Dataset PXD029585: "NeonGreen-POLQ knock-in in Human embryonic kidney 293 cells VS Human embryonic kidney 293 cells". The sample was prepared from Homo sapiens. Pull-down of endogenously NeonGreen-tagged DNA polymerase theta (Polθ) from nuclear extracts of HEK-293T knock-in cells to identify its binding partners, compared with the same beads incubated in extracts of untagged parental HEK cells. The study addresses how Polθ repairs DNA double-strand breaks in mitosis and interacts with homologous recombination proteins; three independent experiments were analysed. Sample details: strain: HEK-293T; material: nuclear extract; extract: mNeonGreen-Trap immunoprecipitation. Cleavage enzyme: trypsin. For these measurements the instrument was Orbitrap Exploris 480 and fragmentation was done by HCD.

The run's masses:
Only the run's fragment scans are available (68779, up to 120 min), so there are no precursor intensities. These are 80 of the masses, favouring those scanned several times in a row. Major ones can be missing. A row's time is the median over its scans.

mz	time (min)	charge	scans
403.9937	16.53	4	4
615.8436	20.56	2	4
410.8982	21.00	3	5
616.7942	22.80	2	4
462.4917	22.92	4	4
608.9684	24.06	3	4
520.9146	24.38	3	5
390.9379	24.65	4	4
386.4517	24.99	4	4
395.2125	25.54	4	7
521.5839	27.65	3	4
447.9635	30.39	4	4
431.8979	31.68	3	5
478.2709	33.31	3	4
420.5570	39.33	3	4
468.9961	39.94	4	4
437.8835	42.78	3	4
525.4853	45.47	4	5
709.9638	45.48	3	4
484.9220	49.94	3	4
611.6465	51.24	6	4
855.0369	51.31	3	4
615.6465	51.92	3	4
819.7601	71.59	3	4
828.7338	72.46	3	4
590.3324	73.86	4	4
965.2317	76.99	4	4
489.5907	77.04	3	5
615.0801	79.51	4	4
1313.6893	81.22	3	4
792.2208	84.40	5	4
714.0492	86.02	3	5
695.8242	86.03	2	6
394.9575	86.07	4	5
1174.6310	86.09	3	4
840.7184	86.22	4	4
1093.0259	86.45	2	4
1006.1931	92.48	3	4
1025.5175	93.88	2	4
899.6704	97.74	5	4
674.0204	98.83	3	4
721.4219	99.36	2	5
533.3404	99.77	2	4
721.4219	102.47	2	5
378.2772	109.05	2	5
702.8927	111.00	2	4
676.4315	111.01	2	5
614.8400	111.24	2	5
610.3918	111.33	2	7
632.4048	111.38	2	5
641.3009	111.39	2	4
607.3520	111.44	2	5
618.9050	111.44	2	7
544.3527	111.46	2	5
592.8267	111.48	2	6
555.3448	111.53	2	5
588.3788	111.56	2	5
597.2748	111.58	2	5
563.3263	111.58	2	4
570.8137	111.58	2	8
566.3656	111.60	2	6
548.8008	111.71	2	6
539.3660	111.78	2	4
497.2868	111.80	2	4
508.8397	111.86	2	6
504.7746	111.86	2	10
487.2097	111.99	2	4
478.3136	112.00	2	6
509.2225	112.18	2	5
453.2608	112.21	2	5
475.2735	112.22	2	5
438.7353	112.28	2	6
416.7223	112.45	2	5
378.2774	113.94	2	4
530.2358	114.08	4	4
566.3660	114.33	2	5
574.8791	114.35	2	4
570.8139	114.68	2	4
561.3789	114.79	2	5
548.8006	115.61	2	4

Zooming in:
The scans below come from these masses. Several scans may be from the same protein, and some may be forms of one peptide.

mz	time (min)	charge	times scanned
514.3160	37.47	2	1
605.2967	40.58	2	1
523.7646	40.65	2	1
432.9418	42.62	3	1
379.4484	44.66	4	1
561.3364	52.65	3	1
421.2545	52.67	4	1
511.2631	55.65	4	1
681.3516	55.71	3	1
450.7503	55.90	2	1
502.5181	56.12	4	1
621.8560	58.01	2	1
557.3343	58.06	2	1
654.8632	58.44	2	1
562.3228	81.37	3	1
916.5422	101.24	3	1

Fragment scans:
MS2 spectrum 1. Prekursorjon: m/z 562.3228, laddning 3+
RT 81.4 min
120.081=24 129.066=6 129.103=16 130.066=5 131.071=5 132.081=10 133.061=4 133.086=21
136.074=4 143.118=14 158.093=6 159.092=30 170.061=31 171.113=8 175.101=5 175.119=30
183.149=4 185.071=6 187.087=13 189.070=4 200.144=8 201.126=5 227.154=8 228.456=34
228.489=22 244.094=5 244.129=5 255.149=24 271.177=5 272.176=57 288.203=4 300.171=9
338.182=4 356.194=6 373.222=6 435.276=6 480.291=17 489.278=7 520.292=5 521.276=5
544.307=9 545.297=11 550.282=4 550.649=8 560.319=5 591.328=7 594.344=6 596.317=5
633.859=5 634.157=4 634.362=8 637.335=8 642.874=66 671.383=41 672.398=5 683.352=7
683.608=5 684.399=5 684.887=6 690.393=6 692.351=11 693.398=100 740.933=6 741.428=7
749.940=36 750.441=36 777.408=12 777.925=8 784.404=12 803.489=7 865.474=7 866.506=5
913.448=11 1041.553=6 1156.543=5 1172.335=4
Hits:
- WITPLDRLVAFPTR: 99%
Ion assignments:
  120.081 immonium F
  143.118 VA-CO internal
  158.093 y1-NH3
  159.092 immonium W
  171.113 VA internal
  175.119 y1
  272.176 a2
  300.171 b2
  356.194 y3-NH3
  373.222 y3
  480.291 y8(2+)
  489.278 b8-H2O(2+)
  520.292 y4
  591.328 y5
  594.344 y10(2+)
  633.859 y11-H2O(2+)
  634.362 y11-NH3(2+)
  642.874 y11(2+)
  684.399 y12-H2O(2+)
  684.887 y12-NH3(2+)
  690.393 y6
  693.398 y12(2+)
  740.933 y13-H2O(2+)
  741.428 y13-NH3(2+)
  749.940 y13(2+)
  750.441 y13(2+) iso1
  803.489 y7

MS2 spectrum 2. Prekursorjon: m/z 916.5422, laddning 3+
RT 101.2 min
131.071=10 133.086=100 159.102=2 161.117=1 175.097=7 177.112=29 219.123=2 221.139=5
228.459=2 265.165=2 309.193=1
Hits: unassigned

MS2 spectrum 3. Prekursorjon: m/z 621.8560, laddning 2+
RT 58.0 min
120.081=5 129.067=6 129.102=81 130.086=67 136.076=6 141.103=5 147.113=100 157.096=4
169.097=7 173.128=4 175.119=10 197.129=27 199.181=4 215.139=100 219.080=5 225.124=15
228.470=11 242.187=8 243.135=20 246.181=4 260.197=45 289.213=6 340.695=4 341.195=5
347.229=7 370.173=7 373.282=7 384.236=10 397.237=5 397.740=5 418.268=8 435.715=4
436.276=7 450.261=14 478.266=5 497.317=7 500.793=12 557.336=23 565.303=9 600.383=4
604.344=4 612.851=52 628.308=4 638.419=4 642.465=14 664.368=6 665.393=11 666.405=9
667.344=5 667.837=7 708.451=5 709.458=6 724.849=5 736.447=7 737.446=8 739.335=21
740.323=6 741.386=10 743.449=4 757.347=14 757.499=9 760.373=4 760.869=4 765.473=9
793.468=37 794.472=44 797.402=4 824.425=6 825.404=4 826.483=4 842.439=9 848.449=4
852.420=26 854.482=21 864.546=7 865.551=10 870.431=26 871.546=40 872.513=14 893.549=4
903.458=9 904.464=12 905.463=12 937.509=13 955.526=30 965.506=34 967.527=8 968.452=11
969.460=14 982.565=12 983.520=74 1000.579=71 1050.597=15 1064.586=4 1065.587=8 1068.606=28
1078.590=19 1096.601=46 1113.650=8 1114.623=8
Hits:
- ELENDRLLLK: 99%
Ion assignments:
  129.102 y1-H2O
  130.086 y1-NH3
  147.113 y1
  215.139 a2
  225.124 b2-H2O
  242.187 y2-H2O
  243.135 b2
  260.197 y2
  370.173 b6-H2O(2+)
  373.282 y3
  435.715 b7(2+)
  436.276 y7(2+)
  500.793 y8(2+)
  557.336 y9(2+)
  612.851 prec-H2O(2+)
  642.465 y5
  739.335 b6-H2O
  740.323 b6-NH3
  757.347 b6
  757.499 y6
  842.439 a7
  852.420 b7-H2O
  870.431 b7
  871.546 y7
  955.526 a8
  965.506 b8-H2O
  982.565 y8-H2O
  983.520 b8
  1000.579 y8
  1068.606 a9
  1078.590 b9-H2O
  1096.601 b9

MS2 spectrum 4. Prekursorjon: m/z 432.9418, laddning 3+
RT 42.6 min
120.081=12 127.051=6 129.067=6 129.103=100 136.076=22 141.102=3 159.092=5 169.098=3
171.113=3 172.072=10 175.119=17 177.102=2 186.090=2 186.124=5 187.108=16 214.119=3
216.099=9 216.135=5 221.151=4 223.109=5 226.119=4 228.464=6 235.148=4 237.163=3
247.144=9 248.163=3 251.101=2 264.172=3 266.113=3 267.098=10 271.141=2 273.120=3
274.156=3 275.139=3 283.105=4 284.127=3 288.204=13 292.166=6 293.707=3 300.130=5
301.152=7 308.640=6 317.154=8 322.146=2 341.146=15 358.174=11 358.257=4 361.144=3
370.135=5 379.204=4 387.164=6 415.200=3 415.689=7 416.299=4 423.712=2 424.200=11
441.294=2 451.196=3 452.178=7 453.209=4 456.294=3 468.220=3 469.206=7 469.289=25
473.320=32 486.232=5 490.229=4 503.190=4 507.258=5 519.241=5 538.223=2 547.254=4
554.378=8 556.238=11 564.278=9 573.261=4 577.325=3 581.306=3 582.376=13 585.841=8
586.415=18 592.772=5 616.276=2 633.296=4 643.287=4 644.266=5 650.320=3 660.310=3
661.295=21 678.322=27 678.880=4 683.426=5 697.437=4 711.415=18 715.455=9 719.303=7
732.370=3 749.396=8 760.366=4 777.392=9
Hits:
- ARLQIEIGKLR: 99%
Ion assignments:
  175.119 y1
  235.148 b4(2+)
  237.163 y4(2+)
  288.204 y2
  293.707 y5(2+)
  416.299 y3
  441.294 a4
  456.294 y4-NH3
  469.289 b4
  473.320 y4
  554.378 a5
  582.376 b5
  683.426 a6
  697.437 y6-H2O
  711.415 b6
  715.455 y6

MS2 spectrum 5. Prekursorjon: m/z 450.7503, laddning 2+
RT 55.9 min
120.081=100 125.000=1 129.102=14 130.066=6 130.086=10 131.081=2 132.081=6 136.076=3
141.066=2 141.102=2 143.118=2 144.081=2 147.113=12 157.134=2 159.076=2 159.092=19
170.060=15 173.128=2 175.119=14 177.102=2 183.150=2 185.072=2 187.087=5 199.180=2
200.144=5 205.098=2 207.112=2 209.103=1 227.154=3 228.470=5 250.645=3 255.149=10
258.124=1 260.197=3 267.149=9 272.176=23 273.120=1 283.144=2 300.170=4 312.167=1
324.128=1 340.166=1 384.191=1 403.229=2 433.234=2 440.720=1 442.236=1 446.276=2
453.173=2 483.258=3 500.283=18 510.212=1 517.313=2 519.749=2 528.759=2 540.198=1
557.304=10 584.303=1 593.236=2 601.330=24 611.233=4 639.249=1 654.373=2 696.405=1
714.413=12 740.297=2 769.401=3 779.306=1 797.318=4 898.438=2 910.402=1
Against scan 1, the neutral mass is about 784.46 Da lighter. Shared peaks include that scan's b2 and y1. Moved by the same mass, divided by the ion's charge: scan 1's y11(2+) to 250.645 (y4(2+) here).
Hits:
- WITPLDR: 99%
Ion assignments:
  159.092 immonium W
  175.119 y1
  250.645 y4(2+)
  272.176 a2
  273.120 y2-NH3
  300.170 b2
  403.229 y3
  442.236 prec-NH3(2+)
  483.258 y4-NH3
  500.283 y4
  584.303 y5-NH3
  601.330 y5
  696.405 y6-H2O
  714.413 y6
Likely interfering peptide: FFGTEDHAWIK (3+, m/z 450.89): y1 147.113, y2 260.197, y3 446.276, y4 517.313, y5 654.373, y6 769.401, y7 898.438

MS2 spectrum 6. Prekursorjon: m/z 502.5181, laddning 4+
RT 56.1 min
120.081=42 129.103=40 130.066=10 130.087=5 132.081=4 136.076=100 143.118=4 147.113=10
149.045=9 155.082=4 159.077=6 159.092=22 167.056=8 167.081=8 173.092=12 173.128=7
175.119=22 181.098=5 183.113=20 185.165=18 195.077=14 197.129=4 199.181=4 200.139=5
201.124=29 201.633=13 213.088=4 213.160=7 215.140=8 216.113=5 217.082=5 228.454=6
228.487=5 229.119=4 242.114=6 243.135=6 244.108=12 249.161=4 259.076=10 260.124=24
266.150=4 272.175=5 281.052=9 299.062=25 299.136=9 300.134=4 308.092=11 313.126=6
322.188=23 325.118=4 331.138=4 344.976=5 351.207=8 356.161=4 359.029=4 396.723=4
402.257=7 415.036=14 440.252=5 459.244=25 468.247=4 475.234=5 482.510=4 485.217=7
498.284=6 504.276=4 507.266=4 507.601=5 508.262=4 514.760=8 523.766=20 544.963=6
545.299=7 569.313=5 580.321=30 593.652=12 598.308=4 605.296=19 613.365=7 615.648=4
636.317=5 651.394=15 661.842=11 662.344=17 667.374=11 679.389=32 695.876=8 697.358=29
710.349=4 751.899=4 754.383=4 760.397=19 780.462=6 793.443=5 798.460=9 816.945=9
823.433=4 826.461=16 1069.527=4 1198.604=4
Hits:
- EVSGIKALYESELADARR: 99%
Ion assignments:
  136.076 immonium Y
  175.119 y1
  201.124 a2
  201.633 y3(2+)
  229.119 b2
  351.207 y6(2+)
  402.257 y3
  459.244 y8(2+)
  468.247 b5-H2O
  514.760 y9-H2O(2+)
  523.766 y9(2+)
  593.652 y16(3+)
  605.296 y10(2+)
  661.842 y11(2+)
  662.344 y11(2+) iso1
  667.374 b7-H2O
  697.358 y12(2+)
  780.462 b8-H2O

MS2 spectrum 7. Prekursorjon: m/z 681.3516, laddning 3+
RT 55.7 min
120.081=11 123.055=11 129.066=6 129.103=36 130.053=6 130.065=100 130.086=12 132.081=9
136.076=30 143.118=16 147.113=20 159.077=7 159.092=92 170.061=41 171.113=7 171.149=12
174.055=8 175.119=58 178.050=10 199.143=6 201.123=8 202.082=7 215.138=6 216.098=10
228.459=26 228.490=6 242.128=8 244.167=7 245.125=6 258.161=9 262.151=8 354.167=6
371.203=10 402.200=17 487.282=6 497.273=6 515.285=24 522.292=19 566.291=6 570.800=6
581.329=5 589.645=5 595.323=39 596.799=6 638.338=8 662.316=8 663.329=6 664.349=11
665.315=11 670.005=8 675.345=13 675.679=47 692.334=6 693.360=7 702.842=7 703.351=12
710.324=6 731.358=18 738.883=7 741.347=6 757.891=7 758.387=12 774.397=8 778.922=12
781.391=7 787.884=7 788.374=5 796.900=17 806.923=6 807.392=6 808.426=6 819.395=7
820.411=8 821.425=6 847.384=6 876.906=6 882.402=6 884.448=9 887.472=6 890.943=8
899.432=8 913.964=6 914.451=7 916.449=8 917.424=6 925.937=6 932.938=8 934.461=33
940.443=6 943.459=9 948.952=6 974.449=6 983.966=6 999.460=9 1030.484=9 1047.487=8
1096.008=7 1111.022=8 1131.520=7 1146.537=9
Hits:
- EELRELNDRLAHYIDR: 99%
Ion assignments:
  136.076 immonium Y
  175.119 y1
  354.167 b3-H2O
  522.292 y8(2+)
  566.291 y4
  570.800 y9-H2O(2+)
  595.323 y14(3+)
  638.338 y15(3+)
  675.345 prec-H2O(3+)
  675.679 prec-NH3(3+)
  693.360 y11(2+)
  703.351 y5
  738.883 b12(2+)
  757.891 y12(2+)
  758.387 y12(2+) iso1
  774.397 y6
  820.411 b13(2+)
  884.448 b7
  887.472 y7
  925.937 b15-NH3(2+)
  934.461 b15(2+)
  999.460 b8

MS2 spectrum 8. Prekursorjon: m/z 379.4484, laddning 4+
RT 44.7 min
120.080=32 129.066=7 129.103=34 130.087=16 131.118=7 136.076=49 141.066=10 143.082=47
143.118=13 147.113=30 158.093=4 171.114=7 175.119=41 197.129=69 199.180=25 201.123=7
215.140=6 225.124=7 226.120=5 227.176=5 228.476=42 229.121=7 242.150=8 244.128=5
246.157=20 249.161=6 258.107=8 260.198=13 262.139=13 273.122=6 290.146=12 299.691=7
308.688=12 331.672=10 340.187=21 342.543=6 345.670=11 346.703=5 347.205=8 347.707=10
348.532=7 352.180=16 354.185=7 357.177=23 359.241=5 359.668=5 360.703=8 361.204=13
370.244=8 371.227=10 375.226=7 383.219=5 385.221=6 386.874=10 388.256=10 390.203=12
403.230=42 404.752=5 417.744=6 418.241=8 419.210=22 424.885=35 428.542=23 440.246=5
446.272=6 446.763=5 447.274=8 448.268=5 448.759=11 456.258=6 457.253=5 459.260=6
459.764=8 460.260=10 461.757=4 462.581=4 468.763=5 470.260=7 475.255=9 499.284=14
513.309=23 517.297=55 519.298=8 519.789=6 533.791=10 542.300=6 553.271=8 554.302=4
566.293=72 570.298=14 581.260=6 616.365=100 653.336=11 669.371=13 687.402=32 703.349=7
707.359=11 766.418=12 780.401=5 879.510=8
Relative to scan 7, the neutral mass is about 527.27 Da lighter. Recurring here: that scan's y1, y4 and y5. Shifted by that mass, divided by the ion's charge: that scan's b7 to 357.177 (b3 here), y15(3+) to 462.581 (y11(3+) here).
Hits:
- ELNDRLAHYIDR: 99%
Ion assignments:
  136.076 immonium Y
  158.093 y1-NH3
  175.119 y1
  215.140 a2
  225.124 b2-H2O
  273.122 y2-NH3
  290.146 y2
  348.532 y8(3+)
  352.180 y5(2+)
  357.177 b3
  385.221 y3-H2O
  386.874 y9(3+)
  403.230 y3
  424.885 y10(3+)
  456.258 DRLA internal
  462.581 y11(3+)
  566.293 y4
  703.349 y5

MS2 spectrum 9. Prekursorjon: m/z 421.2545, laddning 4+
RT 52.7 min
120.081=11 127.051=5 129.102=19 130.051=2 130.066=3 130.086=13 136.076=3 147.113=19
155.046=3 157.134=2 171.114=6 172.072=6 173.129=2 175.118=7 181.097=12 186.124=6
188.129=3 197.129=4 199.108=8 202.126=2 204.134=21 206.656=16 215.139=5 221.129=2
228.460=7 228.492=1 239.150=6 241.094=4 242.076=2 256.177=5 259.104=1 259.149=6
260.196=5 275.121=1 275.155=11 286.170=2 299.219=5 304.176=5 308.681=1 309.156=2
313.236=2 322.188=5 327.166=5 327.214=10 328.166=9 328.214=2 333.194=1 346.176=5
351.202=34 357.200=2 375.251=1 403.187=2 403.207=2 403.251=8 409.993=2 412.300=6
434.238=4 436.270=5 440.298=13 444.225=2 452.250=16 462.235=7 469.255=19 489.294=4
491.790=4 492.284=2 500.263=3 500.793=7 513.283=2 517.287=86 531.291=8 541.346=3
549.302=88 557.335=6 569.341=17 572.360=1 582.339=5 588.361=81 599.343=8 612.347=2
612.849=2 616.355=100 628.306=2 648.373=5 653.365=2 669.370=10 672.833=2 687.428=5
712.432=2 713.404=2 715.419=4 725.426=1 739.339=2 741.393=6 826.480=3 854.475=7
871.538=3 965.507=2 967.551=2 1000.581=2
Relative to scan 3, this peptide measures about 439.29 Da heavier. Recurring here: scan 3's y1, y2, y7, y7(2+), y8, y8(2+) and y9(2+).
Hits:
- VRALELENDRLLLK: 99%
Ion assignments:
  120.081 b2-NH3(2+)
  129.102 y1-H2O
  130.086 y1-NH3
  147.113 y1
  239.150 b2-NH3
  256.177 b2
  260.196 y2
  299.219 a3
  327.214 b3
  412.300 a4
  436.270 y7(2+)
  440.298 b4
  491.790 y8-H2O(2+)
  492.284 y8-NH3(2+)
  500.793 y8(2+)
  541.346 a5
  557.335 y9(2+)
  569.341 b5
  612.849 y10-H2O(2+)
  871.538 y7
  1000.581 y8
Likely interfering peptide: RFVNVVPTFGK (3+, m/z 421.91): y2 204.134, b2 304.176, y3 351.202, y4 452.250, b4 517.287, y5 549.302, b5 616.355, y6 648.373

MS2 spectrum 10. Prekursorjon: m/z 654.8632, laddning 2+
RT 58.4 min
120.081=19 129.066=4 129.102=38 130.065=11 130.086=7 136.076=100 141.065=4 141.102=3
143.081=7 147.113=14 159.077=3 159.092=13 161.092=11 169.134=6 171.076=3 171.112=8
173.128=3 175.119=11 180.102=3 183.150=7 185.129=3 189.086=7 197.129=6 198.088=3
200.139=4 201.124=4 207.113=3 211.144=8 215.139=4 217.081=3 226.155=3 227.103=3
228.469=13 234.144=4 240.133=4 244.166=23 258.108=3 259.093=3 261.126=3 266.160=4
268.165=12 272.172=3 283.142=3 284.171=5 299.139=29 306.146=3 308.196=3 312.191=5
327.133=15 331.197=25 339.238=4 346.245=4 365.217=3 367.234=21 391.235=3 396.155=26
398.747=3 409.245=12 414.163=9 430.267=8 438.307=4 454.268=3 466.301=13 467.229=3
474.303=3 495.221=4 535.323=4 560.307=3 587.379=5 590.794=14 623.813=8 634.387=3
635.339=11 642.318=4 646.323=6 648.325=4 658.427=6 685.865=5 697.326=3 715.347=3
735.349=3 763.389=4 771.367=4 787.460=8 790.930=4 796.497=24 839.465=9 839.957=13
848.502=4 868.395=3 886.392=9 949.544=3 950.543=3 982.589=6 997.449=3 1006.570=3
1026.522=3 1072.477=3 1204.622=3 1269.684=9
Hits:
- YYSVPVAVVPSK: 99%
Ion assignments:
  129.102 y1-H2O
  130.086 y1-NH3
  136.076 immonium Y
  147.113 y1
  234.144 y2
  268.165 PVA internal
  299.139 a2
  327.133 b2
  331.197 y3
  367.234 VPVA internal
  396.155 b3-H2O
  398.747 y8(2+)
  414.163 b3
  430.267 y4
  466.301 PVAVV internal
  495.221 b4-H2O
  796.497 y8
  982.589 y10
Likely interfering peptide: LGLPPLTPEQQEALQKAK (3+, m/z 654.37): b2 171.112, y3 346.245, y4 474.303, y6 658.427, y11 1269.684

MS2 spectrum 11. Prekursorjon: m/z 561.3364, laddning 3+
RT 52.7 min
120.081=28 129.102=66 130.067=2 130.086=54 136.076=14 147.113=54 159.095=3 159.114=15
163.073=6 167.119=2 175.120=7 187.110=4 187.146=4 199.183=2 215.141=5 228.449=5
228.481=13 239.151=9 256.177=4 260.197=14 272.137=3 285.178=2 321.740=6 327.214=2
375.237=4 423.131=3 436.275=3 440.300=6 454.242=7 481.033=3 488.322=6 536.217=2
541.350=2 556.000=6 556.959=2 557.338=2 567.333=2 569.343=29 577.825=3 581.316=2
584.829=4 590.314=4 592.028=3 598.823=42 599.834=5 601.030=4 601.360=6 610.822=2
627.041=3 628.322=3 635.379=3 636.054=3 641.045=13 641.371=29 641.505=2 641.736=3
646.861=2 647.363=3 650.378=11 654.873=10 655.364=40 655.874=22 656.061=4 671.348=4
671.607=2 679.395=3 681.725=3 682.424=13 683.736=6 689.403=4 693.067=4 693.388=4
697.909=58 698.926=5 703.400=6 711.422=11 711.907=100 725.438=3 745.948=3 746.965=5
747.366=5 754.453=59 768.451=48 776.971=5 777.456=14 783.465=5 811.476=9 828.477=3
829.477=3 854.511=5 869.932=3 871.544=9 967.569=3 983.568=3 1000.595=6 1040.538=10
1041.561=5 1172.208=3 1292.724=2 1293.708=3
Same neutral mass as scan 9, in a different charge state and at about the same time. The peaks in common include scan 9's b4, b5, y1, y2, y7, y7(2+), y8 and y9(2+).
Hits:
- VRALELENDRLLLK: 99%
Ion assignments:
  120.081 b2-NH3(2+)
  129.102 y1-H2O
  130.086 y1-NH3
  147.113 y1
  187.146 y3(2+)
  239.151 b2-NH3
  256.177 b2
  260.197 y2
  272.137 DR internal
  285.178 b5(2+)
  321.740 y5(2+)
  327.214 b3
  436.275 y7(2+)
  440.300 b4
  541.350 a5
  557.338 y9(2+)
  569.343 b5
  590.314 b10-NH3(2+)
  598.823 b10(2+)
  646.861 b11-NH3(2+)
  647.363 b11-NH3(2+) iso1
  655.364 b11(2+)
  682.424 b6
  703.400 b12-NH3(2+)
  711.907 b12(2+)
  768.451 b13(2+)
  783.465 y13-NH3(2+)
  811.476 b7
  854.511 y7-NH3
  871.544 y7
  983.568 y8-NH3
  1000.595 y8
  1040.538 b9

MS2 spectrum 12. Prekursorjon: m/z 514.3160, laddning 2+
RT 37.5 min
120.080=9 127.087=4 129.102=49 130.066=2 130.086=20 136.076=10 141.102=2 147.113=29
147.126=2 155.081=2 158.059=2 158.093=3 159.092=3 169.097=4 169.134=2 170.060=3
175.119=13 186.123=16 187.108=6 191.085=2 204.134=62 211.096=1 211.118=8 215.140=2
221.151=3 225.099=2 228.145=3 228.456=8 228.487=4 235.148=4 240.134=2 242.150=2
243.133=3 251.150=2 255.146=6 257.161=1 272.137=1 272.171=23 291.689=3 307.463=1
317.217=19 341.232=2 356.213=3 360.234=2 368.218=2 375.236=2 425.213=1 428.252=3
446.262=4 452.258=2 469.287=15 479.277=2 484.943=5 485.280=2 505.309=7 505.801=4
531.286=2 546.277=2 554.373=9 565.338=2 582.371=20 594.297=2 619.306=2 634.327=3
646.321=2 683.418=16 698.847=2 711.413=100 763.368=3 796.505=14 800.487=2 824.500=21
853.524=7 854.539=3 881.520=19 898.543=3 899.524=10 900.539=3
Compared with scan 4, the neutral mass is about 269.19 Da lighter. Recurring here: that scan's b4, b4(2+), b5 and b6. Moved by the same mass: that scan's y3 to 147.113 (y1 here), y4 to 204.134 (y2 here), y6 to 446.262 (y4 here).
Hits:
- ARLQIEIGK: 99%
Ion assignments:
  129.102 y1-H2O
  130.086 y1-NH3
  147.113 y1
  186.123 y2-H2O
  187.108 y2-NH3
  204.134 y2
  211.118 b2-NH3
  215.140 IE-CO internal
  228.145 b2
  235.148 b4(2+)
  242.150 LQ internal
  243.133 IE internal
  291.689 b5(2+)
  317.217 y3
  341.232 b3
  356.213 b6(2+)
  428.252 y4-H2O
  446.262 y4
  452.258 b4-NH3
  469.287 b4
  505.309 prec-H2O(2+)
  505.801 prec-NH3(2+)
  554.373 a5
  565.338 b5-NH3
  582.371 b5
  683.418 a6
  711.413 b6
  796.505 a7
  800.487 y7
  824.500 b7
  853.524 a8
  881.520 b8

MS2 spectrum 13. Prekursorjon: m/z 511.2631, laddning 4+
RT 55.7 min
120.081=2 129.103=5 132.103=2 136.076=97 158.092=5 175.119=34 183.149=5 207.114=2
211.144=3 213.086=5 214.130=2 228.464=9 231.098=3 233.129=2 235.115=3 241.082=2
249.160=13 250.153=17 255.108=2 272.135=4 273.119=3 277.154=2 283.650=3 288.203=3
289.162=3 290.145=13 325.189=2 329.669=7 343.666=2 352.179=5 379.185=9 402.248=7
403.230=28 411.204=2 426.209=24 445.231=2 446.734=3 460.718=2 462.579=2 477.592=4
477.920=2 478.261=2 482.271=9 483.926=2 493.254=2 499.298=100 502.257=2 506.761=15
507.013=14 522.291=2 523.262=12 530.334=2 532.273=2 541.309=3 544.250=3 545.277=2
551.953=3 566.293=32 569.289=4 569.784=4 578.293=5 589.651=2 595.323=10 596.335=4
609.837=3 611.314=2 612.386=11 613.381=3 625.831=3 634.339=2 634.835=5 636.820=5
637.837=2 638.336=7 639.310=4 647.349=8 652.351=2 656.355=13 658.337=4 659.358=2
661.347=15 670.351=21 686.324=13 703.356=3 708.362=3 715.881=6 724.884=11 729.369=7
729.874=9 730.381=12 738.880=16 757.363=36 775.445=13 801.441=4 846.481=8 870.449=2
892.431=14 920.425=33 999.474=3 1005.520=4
The same neutral mass as scan 7, in a different charge state and at about the same time. The peaks in common include that scan's b8, b12(2+), y1, y4, y5, y8(2+), y14(3+) and y15(3+).
Hits:
- EELRELNDRLAHYIDR: 90%
Ion assignments:
  136.076 immonium Y
  158.092 y1-NH3
  175.119 y1
  231.098 a2
  241.082 b2-H2O
  249.160 YI-CO internal
  272.135 y2-H2O
  273.119 y2-NH3
  277.154 YI internal
  283.650 y4(2+)
  290.145 y2
  343.666 y5-NH3(2+)
  352.179 y5(2+)
  379.185 y6-NH3(2+)
  403.230 y3
  462.579 y11(3+)
  506.761 prec-H2O(4+)
  507.013 prec-NH3(4+)
  522.291 y8(2+)
  566.293 y4
  569.289 b9-H2O(2+)
  578.293 b9(2+)
  595.323 y14(3+)
  625.831 b10-H2O(2+)
  634.835 b10(2+)
  636.820 y10(2+)
  638.336 y15(3+)
  639.310 b5-H2O
  661.347 b11-H2O(2+)
  670.351 b11(2+)
  686.324 y5-NH3
  703.356 y5
  729.874 b12-H2O(2+)
  730.381 b12-H2O(2+) iso1
  738.880 b12(2+)
  757.363 y6-NH3
  870.449 y7-NH3
  999.474 b8
Likely interfering peptide: GRPDPYAYIPLNR (3+, m/z 511.27): b2 214.130, y2 289.162, y3 402.248, b4 426.209, y4 499.298, b5 523.262, y5 612.386, y6 775.445, y7 846.481, b8 920.425

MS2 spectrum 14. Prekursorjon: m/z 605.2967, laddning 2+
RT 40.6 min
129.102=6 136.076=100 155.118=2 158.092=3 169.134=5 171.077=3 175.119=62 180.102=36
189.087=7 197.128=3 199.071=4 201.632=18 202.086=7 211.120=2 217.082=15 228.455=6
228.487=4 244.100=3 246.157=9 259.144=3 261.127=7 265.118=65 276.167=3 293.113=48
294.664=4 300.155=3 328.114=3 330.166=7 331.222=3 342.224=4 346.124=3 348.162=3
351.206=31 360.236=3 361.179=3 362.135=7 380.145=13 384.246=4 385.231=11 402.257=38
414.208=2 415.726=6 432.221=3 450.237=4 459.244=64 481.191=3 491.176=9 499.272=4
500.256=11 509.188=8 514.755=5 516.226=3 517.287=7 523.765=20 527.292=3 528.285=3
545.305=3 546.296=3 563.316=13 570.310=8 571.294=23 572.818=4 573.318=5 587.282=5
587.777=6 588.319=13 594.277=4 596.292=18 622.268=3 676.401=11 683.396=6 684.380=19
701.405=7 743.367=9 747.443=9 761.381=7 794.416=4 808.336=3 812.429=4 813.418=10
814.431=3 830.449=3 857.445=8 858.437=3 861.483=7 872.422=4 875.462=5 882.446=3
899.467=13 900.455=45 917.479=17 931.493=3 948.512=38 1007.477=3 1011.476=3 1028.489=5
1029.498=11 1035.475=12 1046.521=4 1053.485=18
Against scan 6, the neutral mass is about 797.46 Da lighter. The peaks in common include scan 6's y1, y3, y6(2+), y8(2+) and y9(2+).
Hits:
- YESELADARR: 99%
Ion assignments:
  136.076 immonium Y
  158.092 y1-NH3
  175.119 y1
  189.087 ES-CO internal
  199.071 ES-H2O internal
  217.082 ES internal
  265.118 a2
  293.113 b2
  294.664 y5(2+)
  300.155 LAD internal
  328.114 ESE-H2O internal
  330.166 SEL internal
  331.222 y2
  346.124 ESE internal
  351.206 y6(2+)
  362.135 b3-H2O
  380.145 b3
  384.246 y3-H2O
  385.231 y3-NH3
  402.257 y3
  414.208 ADAR internal
  415.726 y7(2+)
  450.237 y8-H2O(2+)
  459.244 y8(2+)
  481.191 a4
  491.176 b4-H2O
  499.272 y4-H2O
  500.256 y4-NH3
  509.188 b4
  514.755 y9-H2O(2+)
  517.287 y4
  523.765 y9(2+)
  570.310 y5-H2O
  571.294 y5-NH3
  588.319 y5
  594.277 a5
  596.292 prec-H2O(2+)
  622.268 b5
  683.396 y6-H2O
  684.380 y6-NH3
  701.405 y6
  808.336 b7
  813.418 y7-NH3
  830.449 y7
  899.467 y8-H2O
  900.455 y8-NH3
  917.479 y8
  1007.477 a9
  1029.498 y9-NH3
  1035.475 b9
  1046.521 y9

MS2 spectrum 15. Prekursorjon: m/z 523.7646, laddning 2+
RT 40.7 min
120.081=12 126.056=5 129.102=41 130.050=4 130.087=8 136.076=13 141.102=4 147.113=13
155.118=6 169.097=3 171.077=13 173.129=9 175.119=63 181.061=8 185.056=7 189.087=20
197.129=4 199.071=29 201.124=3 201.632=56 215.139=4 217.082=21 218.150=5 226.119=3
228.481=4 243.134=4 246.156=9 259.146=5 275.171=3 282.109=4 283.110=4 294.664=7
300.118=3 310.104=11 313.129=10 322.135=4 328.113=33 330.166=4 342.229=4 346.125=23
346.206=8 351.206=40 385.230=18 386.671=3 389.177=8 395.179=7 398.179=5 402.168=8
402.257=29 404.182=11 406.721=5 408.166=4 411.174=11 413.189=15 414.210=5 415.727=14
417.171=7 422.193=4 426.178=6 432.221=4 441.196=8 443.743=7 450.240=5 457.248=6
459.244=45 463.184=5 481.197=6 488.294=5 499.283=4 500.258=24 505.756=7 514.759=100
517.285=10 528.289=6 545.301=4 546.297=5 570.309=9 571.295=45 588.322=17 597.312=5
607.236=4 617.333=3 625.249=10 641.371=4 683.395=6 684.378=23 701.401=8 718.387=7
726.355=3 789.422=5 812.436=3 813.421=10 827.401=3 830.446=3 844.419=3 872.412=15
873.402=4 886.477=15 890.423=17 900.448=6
Compared with scan 14, the neutral mass is about 163.06 Da lighter. Recurring here: that scan's y4, y5, y5(2+), y6, y6(2+), y7, y7(2+) and y8(2+). Moved by the same mass: scan 14's b3 to 217.082 (b2 here), b4 to 346.125 (b3 here), b9 to 872.412 (b8 here).
Hits:
- ESELADARR: 98%
Ion assignments:
  175.119 y1
  189.087 a2
  199.071 b2-H2O
  215.139 EL-CO internal
  217.082 b2
  243.134 EL internal
  259.146 y4(2+)
  294.664 y5(2+)
  328.113 b3-H2O
  330.166 SEL internal
  346.125 b3
  351.206 y6(2+)
  385.230 y3-NH3
  402.257 y3
  406.721 y7-H2O(2+)
  414.210 ADAR internal
  415.727 y7(2+)
  441.196 b4-H2O
  450.240 y8-H2O(2+)
  459.244 y8(2+)
  500.258 y4-NH3
  514.759 prec-H2O(2+)
  517.285 y4
  570.309 y5-H2O
  571.295 y5-NH3
  588.322 y5
  683.395 y6-H2O
  684.378 y6-NH3
  701.401 y6
  812.436 y7-H2O
  813.421 y7-NH3
  830.446 y7
  844.419 a8
  872.412 b8
  900.448 y8-NH3

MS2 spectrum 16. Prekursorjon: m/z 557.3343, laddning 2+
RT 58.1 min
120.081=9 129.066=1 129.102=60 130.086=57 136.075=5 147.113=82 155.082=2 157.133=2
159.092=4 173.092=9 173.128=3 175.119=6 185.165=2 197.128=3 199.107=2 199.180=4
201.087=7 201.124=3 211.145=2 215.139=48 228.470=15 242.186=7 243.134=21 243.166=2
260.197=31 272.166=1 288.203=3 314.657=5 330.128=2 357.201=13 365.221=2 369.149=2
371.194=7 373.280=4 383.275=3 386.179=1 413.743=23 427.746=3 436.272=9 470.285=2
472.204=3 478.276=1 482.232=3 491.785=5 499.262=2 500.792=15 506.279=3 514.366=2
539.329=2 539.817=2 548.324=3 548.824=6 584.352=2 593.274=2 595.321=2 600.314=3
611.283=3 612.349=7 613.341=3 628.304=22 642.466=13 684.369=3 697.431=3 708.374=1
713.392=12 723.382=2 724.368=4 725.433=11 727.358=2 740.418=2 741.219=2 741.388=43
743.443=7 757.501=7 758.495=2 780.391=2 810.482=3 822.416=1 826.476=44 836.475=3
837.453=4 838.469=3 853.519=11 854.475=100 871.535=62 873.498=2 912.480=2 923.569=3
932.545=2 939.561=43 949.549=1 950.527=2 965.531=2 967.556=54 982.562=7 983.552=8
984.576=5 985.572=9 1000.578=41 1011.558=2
Relative to scan 3, the neutral mass is about 129.04 Da lighter. Recurring here: scan 3's y2, y3, y5, y6, y7, y7(2+), y8 and y8(2+). Moved by the same mass, divided by the ion's charge: scan 3's b6 to 628.304 (b5 here), b7 to 741.388 (b6 here), b7(2+) to 371.194 (b6(2+) here), b8 to 854.475 (b7 here), b9 to 967.556 (b8 here).
Hits:
- LENDRLLLK: 99%
Ion assignments:
  129.102 y1-H2O
  130.086 y1-NH3
  147.113 y1
  215.139 a2
  242.186 y2-H2O
  243.134 b2
  260.197 y2
  314.657 b5(2+)
  371.194 b6(2+)
  373.280 y3
  383.275 RLL internal
  386.179 NDR internal
  436.272 y7(2+)
  472.204 b4
  491.785 y8-H2O(2+)
  499.262 NDRL internal
  500.792 y8(2+)
  548.324 prec-H2O(2+)
  548.824 prec-NH3(2+)
  600.314 a5
  611.283 b5-NH3
  628.304 b5
  642.466 y5
  713.392 a6
  723.382 b6-H2O
  724.368 b6-NH3
  741.388 b6
  757.501 y6
  826.476 a7
  837.453 b7-NH3
  853.519 y7-H2O
  854.475 b7
  871.535 y7
  939.561 a8
  949.549 b8-H2O
  950.527 b8-NH3
  967.556 b8
  982.562 y8-H2O
  983.552 y8-NH3
  1000.578 y8

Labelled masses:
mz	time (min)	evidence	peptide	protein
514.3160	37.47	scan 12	ARLQIEIGK	LMNB2
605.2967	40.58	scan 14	YESELADARR	LMNB2
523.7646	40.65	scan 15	ESELADARR	LMNB2
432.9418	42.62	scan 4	ARLQIEIGKLR	LMNB2
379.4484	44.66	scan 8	ELNDRLAHYIDR	LMNB2
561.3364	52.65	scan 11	VRALELENDRLLLK	LMNB2
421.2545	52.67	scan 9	VRALELENDRLLLK	LMNB2
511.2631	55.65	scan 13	EELRELNDRLAHYIDR	LMNB2
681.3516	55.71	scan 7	EELRELNDRLAHYIDR	LMNB2
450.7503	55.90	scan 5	WITPLDR	GET1
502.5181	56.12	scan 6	EVSGIKALYESELADARR	LMNB2
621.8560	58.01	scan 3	ELENDRLLLK	LMNB2
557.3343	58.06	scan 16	LENDRLLLK	LMNB2
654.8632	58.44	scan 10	YYSVPVAVVPSK	GET1
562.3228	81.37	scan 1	WITPLDRLVAFPTR	GET1
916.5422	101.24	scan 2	no label	-

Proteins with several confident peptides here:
- Scans 1, 5 and 10: 3 peptides of Guided entry of tail-anchored proteins factor 1 (GET1, O00258). These scans cover residues 123-148 of its 174 residues.
- Scans 3, 4, 6, 7, 8, 9, 11, 12, 13, 14, 15 and 16: 10 peptides of Lamin-B2 (LMNB2, Q03252). These scans cover residues 48-77, 88-105 and 115-125 of its 620 residues.